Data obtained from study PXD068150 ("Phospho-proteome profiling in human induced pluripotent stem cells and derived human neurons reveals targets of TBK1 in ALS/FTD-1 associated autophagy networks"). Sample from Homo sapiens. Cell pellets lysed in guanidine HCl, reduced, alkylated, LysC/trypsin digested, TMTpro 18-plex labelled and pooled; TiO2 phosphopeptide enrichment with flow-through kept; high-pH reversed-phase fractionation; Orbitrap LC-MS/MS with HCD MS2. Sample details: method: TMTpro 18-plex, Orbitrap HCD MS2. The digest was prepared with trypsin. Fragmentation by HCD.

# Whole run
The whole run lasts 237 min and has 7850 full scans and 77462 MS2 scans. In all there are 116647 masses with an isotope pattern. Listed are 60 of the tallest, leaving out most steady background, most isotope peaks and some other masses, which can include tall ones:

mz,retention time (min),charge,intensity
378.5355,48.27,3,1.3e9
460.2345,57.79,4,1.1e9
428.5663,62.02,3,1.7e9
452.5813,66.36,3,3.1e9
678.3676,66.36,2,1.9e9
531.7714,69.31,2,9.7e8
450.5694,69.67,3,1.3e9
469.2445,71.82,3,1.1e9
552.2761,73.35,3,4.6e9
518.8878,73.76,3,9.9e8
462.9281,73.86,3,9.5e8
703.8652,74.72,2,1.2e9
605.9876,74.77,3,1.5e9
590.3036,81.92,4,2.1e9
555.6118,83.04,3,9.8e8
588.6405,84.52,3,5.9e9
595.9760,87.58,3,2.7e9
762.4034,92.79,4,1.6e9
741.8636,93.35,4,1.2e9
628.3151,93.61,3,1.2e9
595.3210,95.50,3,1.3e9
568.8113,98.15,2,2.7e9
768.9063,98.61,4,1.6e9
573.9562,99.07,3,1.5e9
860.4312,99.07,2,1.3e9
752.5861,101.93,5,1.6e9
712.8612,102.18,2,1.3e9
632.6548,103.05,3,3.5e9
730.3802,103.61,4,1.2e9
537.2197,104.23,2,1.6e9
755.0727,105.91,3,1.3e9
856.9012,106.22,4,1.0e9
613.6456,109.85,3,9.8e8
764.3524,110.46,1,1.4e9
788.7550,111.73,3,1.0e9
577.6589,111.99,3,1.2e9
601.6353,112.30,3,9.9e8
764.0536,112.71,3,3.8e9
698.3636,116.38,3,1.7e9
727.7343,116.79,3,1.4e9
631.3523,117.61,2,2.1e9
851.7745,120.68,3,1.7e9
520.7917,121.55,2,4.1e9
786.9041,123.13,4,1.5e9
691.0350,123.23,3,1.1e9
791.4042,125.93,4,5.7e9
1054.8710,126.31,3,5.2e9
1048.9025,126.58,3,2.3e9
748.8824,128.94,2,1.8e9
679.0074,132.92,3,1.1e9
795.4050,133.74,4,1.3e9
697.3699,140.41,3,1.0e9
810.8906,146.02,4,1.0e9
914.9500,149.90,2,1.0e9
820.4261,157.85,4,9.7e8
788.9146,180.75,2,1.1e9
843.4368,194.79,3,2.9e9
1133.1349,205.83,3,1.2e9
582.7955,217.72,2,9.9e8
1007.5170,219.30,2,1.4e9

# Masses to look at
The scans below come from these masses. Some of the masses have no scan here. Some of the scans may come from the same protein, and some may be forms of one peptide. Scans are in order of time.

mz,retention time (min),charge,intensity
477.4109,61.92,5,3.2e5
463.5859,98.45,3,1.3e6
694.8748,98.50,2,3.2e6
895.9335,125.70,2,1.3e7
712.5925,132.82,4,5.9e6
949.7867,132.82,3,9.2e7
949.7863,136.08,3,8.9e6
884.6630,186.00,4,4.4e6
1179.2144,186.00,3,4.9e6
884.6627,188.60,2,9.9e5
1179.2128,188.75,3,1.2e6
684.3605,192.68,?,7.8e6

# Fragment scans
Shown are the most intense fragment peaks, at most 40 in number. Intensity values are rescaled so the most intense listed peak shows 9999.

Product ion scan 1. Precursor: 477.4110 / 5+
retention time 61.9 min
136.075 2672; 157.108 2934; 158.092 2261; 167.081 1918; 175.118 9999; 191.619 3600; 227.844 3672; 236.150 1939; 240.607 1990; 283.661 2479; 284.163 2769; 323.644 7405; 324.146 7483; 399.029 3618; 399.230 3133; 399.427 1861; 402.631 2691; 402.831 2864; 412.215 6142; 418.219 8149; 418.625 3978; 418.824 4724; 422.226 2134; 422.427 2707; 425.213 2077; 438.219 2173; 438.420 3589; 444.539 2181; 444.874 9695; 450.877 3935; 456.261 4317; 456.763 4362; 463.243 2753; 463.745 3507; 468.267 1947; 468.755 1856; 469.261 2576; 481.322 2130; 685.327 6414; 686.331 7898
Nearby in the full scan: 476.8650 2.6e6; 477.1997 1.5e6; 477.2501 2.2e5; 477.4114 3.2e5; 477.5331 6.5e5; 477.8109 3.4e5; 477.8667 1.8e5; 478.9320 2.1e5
Best hit: no peptide assigned

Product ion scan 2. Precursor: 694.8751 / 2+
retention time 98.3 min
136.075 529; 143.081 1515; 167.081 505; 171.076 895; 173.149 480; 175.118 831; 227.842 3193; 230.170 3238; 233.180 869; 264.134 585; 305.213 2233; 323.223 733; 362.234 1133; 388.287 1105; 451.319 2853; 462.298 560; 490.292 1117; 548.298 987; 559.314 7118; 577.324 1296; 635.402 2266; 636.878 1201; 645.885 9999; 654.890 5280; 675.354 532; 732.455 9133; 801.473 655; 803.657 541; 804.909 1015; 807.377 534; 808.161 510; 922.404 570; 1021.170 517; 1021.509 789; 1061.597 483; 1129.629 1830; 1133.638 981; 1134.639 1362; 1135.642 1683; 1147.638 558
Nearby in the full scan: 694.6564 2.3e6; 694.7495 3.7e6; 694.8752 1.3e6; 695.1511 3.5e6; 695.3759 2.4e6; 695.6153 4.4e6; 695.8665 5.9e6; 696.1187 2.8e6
Best hit: (+304.21)-GQS(+79.97)PPSK(+304.21)
Confidence: secure, 99%
Peak assignments:
136.075 529 [unassigned]; 143.081 1515 [unassigned]; 167.081 505 [unassigned]; 171.076 895 [unassigned]; 173.149 480 [unassigned]; 175.118 831 [unassigned]; 227.842 3193 [unassigned]; 230.170 3238 [unassigned]; 233.180 869 [unassigned]; 264.134 585 [unassigned]; 305.213 2233 [tag ion]; 323.223 733 [unassigned]; 362.234 1133 [b1]; 388.287 1105 [unassigned]; 451.319 2853 [y1]; 462.298 560 [a2]; 490.292 1117 [b2]; 548.298 987 [unassigned]; 559.314 7118 [b3-98]; 577.324 1296 [unassigned]; 635.402 2266 [y3]; 636.878 1201 [unassigned]; 645.885 9999 [precursor-98^2]; 654.890 5280 [unassigned]; 675.354 532 [unassigned]; 732.455 9133 [y4]; 801.473 655 [y5-98]; 803.657 541 [unassigned]; 804.909 1015 [unassigned]; 807.377 534 [unassigned]; 808.161 510 [unassigned]; 922.404 570 [unassigned]; 1021.170 517 [unassigned]; 1021.509 789 [unassigned]; 1061.597 483 [unassigned]; 1129.629 1830 [unassigned]; 1133.638 981 [unassigned]; 1134.639 1362 [unassigned]; 1135.642 1683 [unassigned]; 1147.638 558 [unassigned]

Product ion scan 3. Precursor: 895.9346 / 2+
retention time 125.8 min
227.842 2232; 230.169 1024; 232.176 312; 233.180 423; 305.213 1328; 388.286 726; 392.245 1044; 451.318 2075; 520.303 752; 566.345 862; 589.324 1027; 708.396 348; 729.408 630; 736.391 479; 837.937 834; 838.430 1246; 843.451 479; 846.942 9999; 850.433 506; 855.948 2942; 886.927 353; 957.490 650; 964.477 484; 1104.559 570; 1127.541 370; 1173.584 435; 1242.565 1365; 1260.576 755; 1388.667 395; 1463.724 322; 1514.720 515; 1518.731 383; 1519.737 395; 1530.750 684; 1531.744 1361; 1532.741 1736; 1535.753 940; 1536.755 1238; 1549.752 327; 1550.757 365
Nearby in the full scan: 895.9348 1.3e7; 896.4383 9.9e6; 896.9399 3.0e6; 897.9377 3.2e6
Best hit: (+304.21)-SQS(+79.97)FNNYDK(+304.21)
Confidence: secure, 99%
Peak assignments:
227.842 2232 [unassigned]; 230.169 1024 [unassigned]; 232.176 312 [unassigned]; 233.180 423 [unassigned]; 305.213 1328 [tag ion]; 388.286 726 [unassigned]; 392.245 1044 [b1]; 451.318 2075 [y1]; 520.303 752 [b2]; 566.345 862 [y2]; 589.324 1027 [b3-98]; 708.396 348 [unassigned]; 729.408 630 [y3]; 736.391 479 [b4-98]; 837.937 834 [unassigned]; 838.430 1246 [unassigned]; 843.451 479 [y4]; 846.942 9999 [precursor-98^2]; 850.433 506 [b5-98]; 855.948 2942 [unassigned]; 886.927 353 [precursor-18^2]; 957.490 650 [y5]; 964.477 484 [b6-98]; 1104.559 570 [y6]; 1127.541 370 [b7-98]; 1173.584 435 [y7-98]; 1242.565 1365 [b8-98]; 1260.576 755 [unassigned]; 1388.667 395 [unassigned]; 1463.724 322 [unassigned]; 1514.720 515 [unassigned]; 1518.731 383 [unassigned]; 1519.737 395 [unassigned]; 1530.750 684 [unassigned]; 1531.744 1361 [unassigned]; 1532.741 1736 [unassigned]; 1535.753 940 [unassigned]; 1536.755 1238 [unassigned]; 1549.752 327 [unassigned]; 1550.757 365 [unassigned]

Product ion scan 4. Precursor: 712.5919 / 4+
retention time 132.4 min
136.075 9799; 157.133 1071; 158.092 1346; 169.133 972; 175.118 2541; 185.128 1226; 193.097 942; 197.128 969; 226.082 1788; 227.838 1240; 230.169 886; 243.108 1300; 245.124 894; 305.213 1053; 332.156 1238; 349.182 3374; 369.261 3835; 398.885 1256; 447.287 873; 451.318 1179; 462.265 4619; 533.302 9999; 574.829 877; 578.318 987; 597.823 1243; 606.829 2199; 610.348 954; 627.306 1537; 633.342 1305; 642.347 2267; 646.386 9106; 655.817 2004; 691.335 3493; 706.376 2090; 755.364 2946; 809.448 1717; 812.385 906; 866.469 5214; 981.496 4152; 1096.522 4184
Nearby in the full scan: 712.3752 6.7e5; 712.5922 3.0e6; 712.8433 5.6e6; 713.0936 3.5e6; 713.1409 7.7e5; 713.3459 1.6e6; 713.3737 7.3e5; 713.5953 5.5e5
Best hit: (+304.21)-K(+304.21)SS(+79.97)M(+15.99)DGAQNQDDGYLALSSR
Confidence: uncertain, 60%
Could also be: (+304.21)-K(+304.21)S(+79.97)SM(+15.99)DGAQNQDDGYLALSSR [outside chance, 35%]
Same sequence; the site is what is uncertain.
Peak assignments (first sequence):
136.075 9799 [immonium Y]; 157.133 1071 [int. LA-28]; 158.092 1346 [y1-17]; 169.133 972 [unassigned]; 175.118 2541 [y1]; 185.128 1226 [int. LA]; 193.097 942 [unassigned]; 197.128 969 [unassigned]; 226.082 1788 [unassigned]; 227.838 1240 [unassigned]; 230.169 886 [unassigned]; 243.108 1300 [int. QN]; 245.124 894 [y2-17]; 305.213 1053 [tag ion]; 332.156 1238 [y3-17]; 349.182 3374 [y3]; 369.261 3835 [b1^2]; 398.885 1256 [unassigned]; 447.287 873 [b3-98^2]; 451.318 1179 [unassigned]; 462.265 4619 [y4]; 533.302 9999 [y5]; 574.829 877 [unassigned]; 578.318 987 [b5-98^2]; 597.823 1243 [unassigned]; 606.829 2199 [b6-98^2]; 610.348 954 [unassigned]; 627.306 1537 [b5^2]; 633.342 1305 [unassigned]; 642.347 2267 [b7-98^2]; 646.386 9106 [y6]; 655.817 2004 [b6^2]; 691.335 3493 [b7^2]; 706.376 2090 [b8-98^2]; 755.364 2946 [b8^2]; 809.448 1717 [y7]; 812.385 906 [b9^2]; 866.469 5214 [y8]; 981.496 4152 [y9]; 1096.522 4184 [y10]

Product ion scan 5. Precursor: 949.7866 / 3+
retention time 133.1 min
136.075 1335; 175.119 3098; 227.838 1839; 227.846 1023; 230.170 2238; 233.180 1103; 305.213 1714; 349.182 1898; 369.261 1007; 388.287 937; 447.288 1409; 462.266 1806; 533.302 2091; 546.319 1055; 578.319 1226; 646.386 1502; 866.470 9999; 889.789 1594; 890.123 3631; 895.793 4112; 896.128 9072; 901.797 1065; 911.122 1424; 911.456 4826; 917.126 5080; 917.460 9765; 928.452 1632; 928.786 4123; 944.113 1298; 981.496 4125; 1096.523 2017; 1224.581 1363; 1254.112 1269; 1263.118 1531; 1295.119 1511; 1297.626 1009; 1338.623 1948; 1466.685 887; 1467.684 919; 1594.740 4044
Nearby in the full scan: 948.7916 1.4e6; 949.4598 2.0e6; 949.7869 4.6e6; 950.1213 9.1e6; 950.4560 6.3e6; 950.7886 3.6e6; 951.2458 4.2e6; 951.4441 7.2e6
Best hit: (+304.21)-K(+304.21)SS(+79.97)M(+15.99)DGAQNQDDGYLALSSR
Confidence: favoured, 70%
Could also be: (+304.21)-K(+304.21)S(+79.97)SM(+15.99)DGAQNQDDGYLALSSR [outside chance, 30%]
Same sequence; the site is what is uncertain.
Peak assignments (first sequence):
136.075 1335 [immonium Y]; 175.119 3098 [y1]; 227.838 1839 [unassigned]; 227.846 1023 [unassigned]; 230.170 2238 [unassigned]; 233.180 1103 [unassigned]; 305.213 1714 [tag ion]; 349.182 1898 [y3]; 369.261 1007 [b1^2]; 388.287 937 [unassigned]; 447.288 1409 [b3-98^2]; 462.266 1806 [y4]; 533.302 2091 [y5]; 546.319 1055 [unassigned]; 578.319 1226 [b5-98^2]; 646.386 1502 [y6]; 866.470 9999 [y8]; 889.789 1594 [unassigned]; 890.123 3631 [unassigned]; 895.793 4112 [unassigned]; 896.128 9072 [unassigned]; 901.797 1065 [unassigned]; 911.122 1424 [unassigned]; 911.456 4826 [unassigned]; 917.126 5080 [precursor-98^3]; 917.460 9765 [precursor-98^3 13C]; 928.452 1632 [precursor-64^3]; 928.786 4123 [precursor-64^3 13C]; 944.113 1298 [precursor-17^3]; 981.496 4125 [y9]; 1096.523 2017 [y10]; 1224.581 1363 [y11]; 1254.112 1269 [unassigned]; 1263.118 1531 [unassigned]; 1295.119 1511 [unassigned]; 1297.626 1009 [unassigned]; 1338.623 1948 [y12]; 1466.685 887 [y13]; 1467.684 919 [y13 13C]; 1594.740 4044 [y15]

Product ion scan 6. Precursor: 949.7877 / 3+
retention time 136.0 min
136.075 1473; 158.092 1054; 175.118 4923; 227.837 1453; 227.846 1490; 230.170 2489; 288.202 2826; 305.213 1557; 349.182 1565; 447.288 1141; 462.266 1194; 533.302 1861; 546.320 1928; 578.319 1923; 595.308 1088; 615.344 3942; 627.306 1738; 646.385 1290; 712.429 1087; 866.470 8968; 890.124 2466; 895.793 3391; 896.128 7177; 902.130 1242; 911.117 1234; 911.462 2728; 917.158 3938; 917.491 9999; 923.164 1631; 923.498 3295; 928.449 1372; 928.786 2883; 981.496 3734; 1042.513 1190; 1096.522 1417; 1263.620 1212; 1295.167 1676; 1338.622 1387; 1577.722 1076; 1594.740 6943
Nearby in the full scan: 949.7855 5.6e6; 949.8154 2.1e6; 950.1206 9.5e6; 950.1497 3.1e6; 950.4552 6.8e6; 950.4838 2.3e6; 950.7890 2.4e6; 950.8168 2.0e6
Best hit: (+304.21)-K(+304.21)SS(+79.97)M(+15.99)DGAQNQDDGYLALSSR
Confidence: uncertain, 55%
Could also be: (+304.21)-K(+304.21)S(+79.97)SM(+15.99)DGAQNQDDGYLALSSR [uncertain, 40%]
Same sequence; the site is what is uncertain.
Peak assignments (first sequence):
136.075 1473 [immonium Y]; 158.092 1054 [y1-17]; 175.118 4923 [y1]; 227.837 1453 [unassigned]; 227.846 1490 [unassigned]; 230.170 2489 [unassigned]; 288.202 2826 [unassigned]; 305.213 1557 [tag ion]; 349.182 1565 [y3]; 447.288 1141 [b3-98^2]; 462.266 1194 [y4]; 533.302 1861 [y5]; 546.320 1928 [unassigned]; 578.319 1923 [b5-98^2]; 595.308 1088 [unassigned]; 615.344 3942 [unassigned]; 627.306 1738 [b5^2]; 646.385 1290 [y6]; 712.429 1087 [unassigned]; 866.470 8968 [y8]; 890.124 2466 [unassigned]; 895.793 3391 [unassigned]; 896.128 7177 [unassigned]; 902.130 1242 [unassigned]; 911.117 1234 [unassigned]; 911.462 2728 [unassigned]; 917.158 3938 [unassigned]; 917.491 9999 [unassigned]; 923.164 1631 [unassigned]; 923.498 3295 [unassigned]; 928.449 1372 [precursor-64^3]; 928.786 2883 [precursor-64^3 13C]; 981.496 3734 [y9]; 1042.513 1190 [unassigned]; 1096.522 1417 [y10]; 1263.620 1212 [unassigned]; 1295.167 1676 [unassigned]; 1338.622 1387 [y12]; 1577.722 1076 [y15-17]; 1594.740 6943 [y15]

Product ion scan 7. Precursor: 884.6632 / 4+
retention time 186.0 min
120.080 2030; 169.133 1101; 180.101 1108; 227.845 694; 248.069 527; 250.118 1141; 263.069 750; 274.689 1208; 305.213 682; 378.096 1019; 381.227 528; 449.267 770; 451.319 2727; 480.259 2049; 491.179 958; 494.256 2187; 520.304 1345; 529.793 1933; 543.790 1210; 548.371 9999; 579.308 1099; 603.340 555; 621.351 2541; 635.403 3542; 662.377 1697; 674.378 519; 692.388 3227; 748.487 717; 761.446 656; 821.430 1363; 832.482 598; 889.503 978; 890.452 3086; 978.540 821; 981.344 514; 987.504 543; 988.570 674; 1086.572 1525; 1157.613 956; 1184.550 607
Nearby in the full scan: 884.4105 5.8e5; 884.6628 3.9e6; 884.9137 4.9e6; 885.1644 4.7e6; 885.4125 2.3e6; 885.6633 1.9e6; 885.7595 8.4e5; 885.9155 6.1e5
Best hit: (+304.21)-GSATAES(+79.97)PVAC(+57.02)SNSC(+57.02)SSFILM(+15.99)DDLSPK(+304.21)
Confidence: secure, 99%
Peak assignments:
120.080 2030 [immonium F]; 169.133 1101 [unassigned]; 180.101 1108 [unassigned]; 227.845 694 [unassigned]; 248.069 527 [int. C(+57.02)S]; 250.118 1141 [unassigned]; 263.069 750 [int. M(+15.99)D]; 274.689 1208 [y2^2]; 305.213 682 [tag ion]; 378.096 1019 [int. M(+15.99)DD]; 381.227 528 [unassigned]; 449.267 770 [b2]; 451.319 2727 [y1]; 480.259 2049 [unassigned]; 491.179 958 [int. LM(+15.99)DD]; 494.256 2187 [unassigned]; 520.304 1345 [b3]; 529.793 1933 [unassigned]; 543.790 1210 [unassigned]; 548.371 9999 [y2]; 579.308 1099 [unassigned]; 603.340 555 [b4-18]; 621.351 2541 [b4]; 635.403 3542 [y3]; 662.377 1697 [unassigned]; 674.378 519 [b5-18]; 692.388 3227 [b5]; 748.487 717 [y4]; 761.446 656 [unassigned]; 821.430 1363 [b6]; 832.482 598 [unassigned]; 889.503 978 [unassigned]; 890.452 3086 [b7-98]; 978.540 821 [y6]; 981.344 514 [unassigned]; 987.504 543 [b8-98]; 988.570 674 [unassigned]; 1086.572 1525 [b9-98]; 1157.613 956 [b10-98]; 1184.550 607 [b9]

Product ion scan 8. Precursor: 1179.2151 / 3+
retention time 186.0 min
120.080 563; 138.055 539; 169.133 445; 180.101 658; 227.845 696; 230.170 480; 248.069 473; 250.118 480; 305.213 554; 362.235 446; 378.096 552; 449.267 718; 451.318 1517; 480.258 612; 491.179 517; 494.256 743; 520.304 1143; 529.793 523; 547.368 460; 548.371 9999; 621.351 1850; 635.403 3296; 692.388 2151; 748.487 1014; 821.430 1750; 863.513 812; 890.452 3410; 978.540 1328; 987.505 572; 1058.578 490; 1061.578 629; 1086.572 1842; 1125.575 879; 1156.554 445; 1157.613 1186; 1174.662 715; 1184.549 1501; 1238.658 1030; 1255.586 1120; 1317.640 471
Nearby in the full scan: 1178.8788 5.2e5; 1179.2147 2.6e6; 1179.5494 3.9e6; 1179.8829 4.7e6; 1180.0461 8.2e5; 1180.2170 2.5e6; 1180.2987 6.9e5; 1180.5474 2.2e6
The same neutral mass as scan 7, at another charge and at about the same time. Shared peaks include that scan's b5, b6, b9, y1, y2, y3, y4 and y6.
Best hit: (+304.21)-GSATAES(+79.97)PVAC(+57.02)SNSC(+57.02)SSFILM(+15.99)DDLSPK(+304.21)
Confidence: secure, 99%
Peak assignments:
120.080 563 [immonium F]; 138.055 539 [unassigned]; 169.133 445 [unassigned]; 180.101 658 [unassigned]; 227.845 696 [unassigned]; 230.170 480 [unassigned]; 248.069 473 [int. C(+57.02)S]; 250.118 480 [unassigned]; 305.213 554 [tag ion]; 362.235 446 [b1]; 378.096 552 [int. M(+15.99)DD]; 449.267 718 [b2]; 451.318 1517 [y1]; 480.258 612 [unassigned]; 491.179 517 [int. LM(+15.99)DD]; 494.256 743 [unassigned]; 520.304 1143 [b3]; 529.793 523 [unassigned]; 547.368 460 [unassigned]; 548.371 9999 [y2]; 621.351 1850 [b4]; 635.403 3296 [y3]; 692.388 2151 [b5]; 748.487 1014 [y4]; 821.430 1750 [b6]; 863.513 812 [y5]; 890.452 3410 [b7-98]; 978.540 1328 [y6]; 987.505 572 [b8-98]; 1058.578 490 [unassigned]; 1061.578 629 [y7-64]; 1086.572 1842 [b9-98]; 1125.575 879 [y7]; 1156.554 445 [a9]; 1157.613 1186 [b10-98]; 1174.662 715 [y8-64]; 1184.549 1501 [b9]; 1238.658 1030 [y8]; 1255.586 1120 [b10]; 1317.640 471 [b11-98]

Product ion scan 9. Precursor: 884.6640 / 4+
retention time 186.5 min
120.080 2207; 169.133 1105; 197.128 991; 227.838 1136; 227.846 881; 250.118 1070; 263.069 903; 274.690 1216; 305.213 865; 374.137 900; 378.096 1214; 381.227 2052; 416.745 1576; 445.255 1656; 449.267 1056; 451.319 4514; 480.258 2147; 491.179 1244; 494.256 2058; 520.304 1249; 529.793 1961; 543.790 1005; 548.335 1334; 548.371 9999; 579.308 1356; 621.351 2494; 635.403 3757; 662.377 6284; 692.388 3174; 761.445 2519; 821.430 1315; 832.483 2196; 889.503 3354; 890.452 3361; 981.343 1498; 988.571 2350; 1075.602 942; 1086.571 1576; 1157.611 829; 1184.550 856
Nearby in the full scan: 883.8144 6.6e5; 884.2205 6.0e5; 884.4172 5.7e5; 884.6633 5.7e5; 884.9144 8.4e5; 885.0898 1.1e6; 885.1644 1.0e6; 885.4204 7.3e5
Same precursor as scan 7. The peaks in common include scan 7's b4, b5, b6, b9, y1, y2, y2^2 and y3.
Best hit: (+304.21)-GSATAES(+79.97)PVAC(+57.02)SNSC(+57.02)SSFILM(+15.99)DDLSPK(+304.21)
Confidence: probable, 90%
Peak assignments:
120.080 2207 [immonium F]; 169.133 1105 [int. PV-28]; 197.128 991 [int. PV]; 227.838 1136 [unassigned]; 227.846 881 [unassigned]; 250.118 1070 [unassigned]; 263.069 903 [int. M(+15.99)D]; 274.690 1216 [y2^2]; 305.213 865 [tag ion]; 374.137 900 [unassigned]; 378.096 1214 [int. M(+15.99)DD]; 381.227 2052 [unassigned]; 416.745 1576 [unassigned]; 445.255 1656 [unassigned]; 449.267 1056 [b2]; 451.319 4514 [y1]; 480.258 2147 [unassigned]; 491.179 1244 [int. LM(+15.99)DD]; 494.256 2058 [unassigned]; 520.304 1249 [b3]; 529.793 1961 [unassigned]; 543.790 1005 [unassigned]; 548.335 1334 [unassigned]; 548.371 9999 [y2]; 579.308 1356 [unassigned]; 621.351 2494 [b4]; 635.403 3757 [y3]; 662.377 6284 [unassigned]; 692.388 3174 [b5]; 761.445 2519 [unassigned]; 821.430 1315 [b6]; 832.483 2196 [unassigned]; 889.503 3354 [unassigned]; 890.452 3361 [b7-98]; 981.343 1498 [unassigned]; 988.571 2350 [unassigned]; 1075.602 942 [unassigned]; 1086.571 1576 [b9-98]; 1157.611 829 [b10-98]; 1184.550 856 [b9]

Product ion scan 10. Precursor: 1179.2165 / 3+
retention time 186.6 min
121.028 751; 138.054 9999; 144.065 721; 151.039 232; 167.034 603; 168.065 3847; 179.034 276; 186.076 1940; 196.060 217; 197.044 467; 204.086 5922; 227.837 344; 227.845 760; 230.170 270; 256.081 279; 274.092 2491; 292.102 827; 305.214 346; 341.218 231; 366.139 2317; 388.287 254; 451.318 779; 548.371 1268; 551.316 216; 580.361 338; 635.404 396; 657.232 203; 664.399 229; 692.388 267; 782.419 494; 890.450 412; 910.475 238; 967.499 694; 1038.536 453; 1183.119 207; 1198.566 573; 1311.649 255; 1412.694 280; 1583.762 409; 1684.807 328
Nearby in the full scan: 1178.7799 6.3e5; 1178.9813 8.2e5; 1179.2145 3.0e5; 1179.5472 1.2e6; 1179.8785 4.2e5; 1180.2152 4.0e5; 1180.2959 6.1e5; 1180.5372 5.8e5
Best hit: (+304.21)-GSATAES(+79.97)PVAC(+57.02)SNSC(+57.02)SSFILM(+15.99)DDLSPK(+304.21)
Confidence: uncertain, 50%
Peak assignments:
121.028 751 [unassigned]; 138.054 9999 [unassigned]; 144.065 721 [unassigned]; 151.039 232 [unassigned]; 167.034 603 [unassigned]; 168.065 3847 [unassigned]; 179.034 276 [unassigned]; 186.076 1940 [unassigned]; 196.060 217 [unassigned]; 197.044 467 [unassigned]; 204.086 5922 [unassigned]; 227.837 344 [unassigned]; 227.845 760 [unassigned]; 230.170 270 [unassigned]; 256.081 279 [unassigned]; 274.092 2491 [unassigned]; 292.102 827 [unassigned]; 305.214 346 [tag ion]; 341.218 231 [unassigned]; 366.139 2317 [unassigned]; 388.287 254 [unassigned]; 451.318 779 [y1]; 548.371 1268 [y2]; 551.316 216 [unassigned]; 580.361 338 [unassigned]; 635.404 396 [y3]; 657.232 203 [unassigned]; 664.399 229 [a5]; 692.388 267 [b5]; 782.419 494 [unassigned]; 890.450 412 [b7-98]; 910.475 238 [unassigned]; 967.499 694 [unassigned]; 1038.536 453 [unassigned]; 1183.119 207 [unassigned]; 1198.566 573 [unassigned]; 1311.649 255 [unassigned]; 1412.694 280 [unassigned]; 1583.762 409 [unassigned]; 1684.807 328 [unassigned]

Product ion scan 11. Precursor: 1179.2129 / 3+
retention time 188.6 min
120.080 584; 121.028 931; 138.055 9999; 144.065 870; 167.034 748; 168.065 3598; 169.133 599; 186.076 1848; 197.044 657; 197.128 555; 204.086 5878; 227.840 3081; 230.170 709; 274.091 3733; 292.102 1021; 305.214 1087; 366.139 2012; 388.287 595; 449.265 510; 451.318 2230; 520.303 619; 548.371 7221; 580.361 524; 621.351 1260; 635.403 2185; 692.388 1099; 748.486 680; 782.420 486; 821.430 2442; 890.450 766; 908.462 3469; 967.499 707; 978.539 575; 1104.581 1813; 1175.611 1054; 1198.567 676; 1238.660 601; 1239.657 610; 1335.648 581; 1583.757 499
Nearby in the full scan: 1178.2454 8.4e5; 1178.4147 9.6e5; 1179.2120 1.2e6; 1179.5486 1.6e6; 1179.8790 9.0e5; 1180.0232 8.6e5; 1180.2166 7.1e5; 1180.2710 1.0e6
Best hit: (+304.21)-GSATAESPVAC(+57.02)S(+79.97)NSC(+57.02)SSFILM(+15.99)DDLSPK(+304.21)
Confidence: outside chance, 25%
Could also be: (+304.21)-GSATAESPVAC(+57.02)SNS(+79.97)C(+57.02)SSFILM(+15.99)DDLSPK(+304.21) [outside chance, 25%]; (+304.21)-GSATAESPVAC(+57.02)SNSC(+57.02)SS(+79.97)FILM(+15.99)DDLSPK(+304.21) [outside chance, 25%]; (+304.21)-GSATAESPVAC(+57.02)SNSC(+57.02)S(+79.97)SFILM(+15.99)DDLSPK(+304.21) [outside chance, 25%]
Same sequence; the site is what is uncertain.
Peak assignments (first sequence):
120.080 584 [immonium F]; 121.028 931 [unassigned]; 138.055 9999 [unassigned]; 144.065 870 [unassigned]; 167.034 748 [unassigned]; 168.065 3598 [unassigned]; 169.133 599 [int. PV-28]; 186.076 1848 [unassigned]; 197.044 657 [unassigned]; 197.128 555 [int. PV]; 204.086 5878 [unassigned]; 227.840 3081 [unassigned]; 230.170 709 [unassigned]; 274.091 3733 [unassigned]; 292.102 1021 [unassigned]; 305.214 1087 [tag ion]; 366.139 2012 [unassigned]; 388.287 595 [unassigned]; 449.265 510 [b2]; 451.318 2230 [y1]; 520.303 619 [b3]; 548.371 7221 [y2]; 580.361 524 [unassigned]; 621.351 1260 [b4]; 635.403 2185 [y3]; 692.388 1099 [b5]; 748.486 680 [y4]; 782.420 486 [unassigned]; 821.430 2442 [b6]; 890.450 766 [b7-18]; 908.462 3469 [b7]; 967.499 707 [unassigned]; 978.539 575 [y6]; 1104.581 1813 [b9]; 1175.611 1054 [b10]; 1198.567 676 [unassigned]; 1238.660 601 [y8]; 1239.657 610 [y8 13C]; 1335.648 581 [b11]; 1583.757 499 [unassigned]

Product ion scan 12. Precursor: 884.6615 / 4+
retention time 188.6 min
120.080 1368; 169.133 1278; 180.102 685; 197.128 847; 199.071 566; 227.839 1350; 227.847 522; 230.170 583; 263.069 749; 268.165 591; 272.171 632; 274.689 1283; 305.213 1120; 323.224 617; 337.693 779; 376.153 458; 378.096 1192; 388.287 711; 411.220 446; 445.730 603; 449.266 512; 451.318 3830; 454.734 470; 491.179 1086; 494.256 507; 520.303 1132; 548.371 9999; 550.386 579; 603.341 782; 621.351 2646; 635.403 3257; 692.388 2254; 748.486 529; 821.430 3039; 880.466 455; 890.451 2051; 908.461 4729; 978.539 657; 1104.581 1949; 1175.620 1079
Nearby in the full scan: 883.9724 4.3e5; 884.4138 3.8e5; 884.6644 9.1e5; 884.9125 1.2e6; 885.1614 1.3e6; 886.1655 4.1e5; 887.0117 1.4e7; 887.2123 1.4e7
Best hit: (+304.21)-GSATAESPVAC(+57.02)S(+79.97)NSC(+57.02)SSFILM(+15.99)DDLSPK(+304.21)
Confidence: outside chance, 25%
Could also be: (+304.21)-GSATAESPVAC(+57.02)SNS(+79.97)C(+57.02)SSFILM(+15.99)DDLSPK(+304.21) [outside chance, 25%]; (+304.21)-GSATAESPVAC(+57.02)SNSC(+57.02)SS(+79.97)FILM(+15.99)DDLSPK(+304.21) [outside chance, 25%]; (+304.21)-GSATAESPVAC(+57.02)SNSC(+57.02)S(+79.97)SFILM(+15.99)DDLSPK(+304.21) [outside chance, 25%]
Same sequence; the site is what is uncertain.
Peak assignments (first sequence):
120.080 1368 [immonium F]; 169.133 1278 [int. PV-28]; 180.102 685 [unassigned]; 197.128 847 [int. PV]; 199.071 566 [unassigned]; 227.839 1350 [unassigned]; 227.847 522 [unassigned]; 230.170 583 [unassigned]; 263.069 749 [int. M(+15.99)D]; 268.165 591 [int. PVA]; 272.171 632 [unassigned]; 274.689 1283 [y2^2]; 305.213 1120 [tag ion]; 323.224 617 [unassigned]; 337.693 779 [unassigned]; 376.153 458 [int. LM(+15.99)D]; 378.096 1192 [int. M(+15.99)DD]; 388.287 711 [unassigned]; 411.220 446 [unassigned]; 445.730 603 [unassigned]; 449.266 512 [b2]; 451.318 3830 [y1]; 454.734 470 [unassigned]; 491.179 1086 [int. LM(+15.99)DD]; 494.256 507 [unassigned]; 520.303 1132 [b3]; 548.371 9999 [y2]; 550.386 579 [unassigned]; 603.341 782 [b4-18]; 621.351 2646 [b4]; 635.403 3257 [y3]; 692.388 2254 [b5]; 748.486 529 [y4]; 821.430 3039 [b6]; 880.466 455 [a7]; 890.451 2051 [b7-18]; 908.461 4729 [b7]; 978.539 657 [y6]; 1104.581 1949 [b9]; 1175.620 1079 [b10]

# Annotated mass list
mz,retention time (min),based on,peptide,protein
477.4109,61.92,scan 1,unknown,-
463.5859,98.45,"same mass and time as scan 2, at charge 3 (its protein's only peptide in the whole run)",(+304.21)-GQS(+79.97)PPSK(+304.21),MINK1 (rests on one peptide)
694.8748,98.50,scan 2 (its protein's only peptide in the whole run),(+304.21)-GQS(+79.97)PPSK(+304.21),MINK1 (rests on one peptide)
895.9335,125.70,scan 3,(+304.21)-SQS(+79.97)FNNYDK(+304.21),NAV2
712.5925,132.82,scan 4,(+304.21)-K(+304.21)SS(+79.97)M(+15.99)DGAQNQDDGYLALSSR (site uncertain),NAV2
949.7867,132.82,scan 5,(+304.21)-K(+304.21)SS(+79.97)M(+15.99)DGAQNQDDGYLALSSR (site uncertain),NAV2
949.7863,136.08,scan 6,(+304.21)-K(+304.21)SS(+79.97)M(+15.99)DGAQNQDDGYLALSSR (site uncertain),NAV2
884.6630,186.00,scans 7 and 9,(+304.21)-GSATAES(+79.97)PVAC(+57.02)SNSC(+57.02)SSFILM(+15.99)DDLSPK(+304.21),PABIR2
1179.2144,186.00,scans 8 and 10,(+304.21)-GSATAES(+79.97)PVAC(+57.02)SNSC(+57.02)SSFILM(+15.99)DDLSPK(+304.21),PABIR2
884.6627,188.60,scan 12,(+304.21)-GSATAESPVAC(+57.02)S(+79.97)NSC(+57.02)SSFILM(+15.99)DDLSPK(+304.21) (site uncertain),PABIR2
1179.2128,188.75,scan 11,(+304.21)-GSATAESPVAC(+57.02)S(+79.97)NSC(+57.02)SSFILM(+15.99)DDLSPK(+304.21) (site uncertain),PABIR2
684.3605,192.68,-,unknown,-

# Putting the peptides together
- Scans 3, 4, 5 and 6: 2 peptides of Neuron navigator 2 (NAV2, Q8IVL1). These scans cover residues 309-317 and 1189-1208 of its 2488 residues.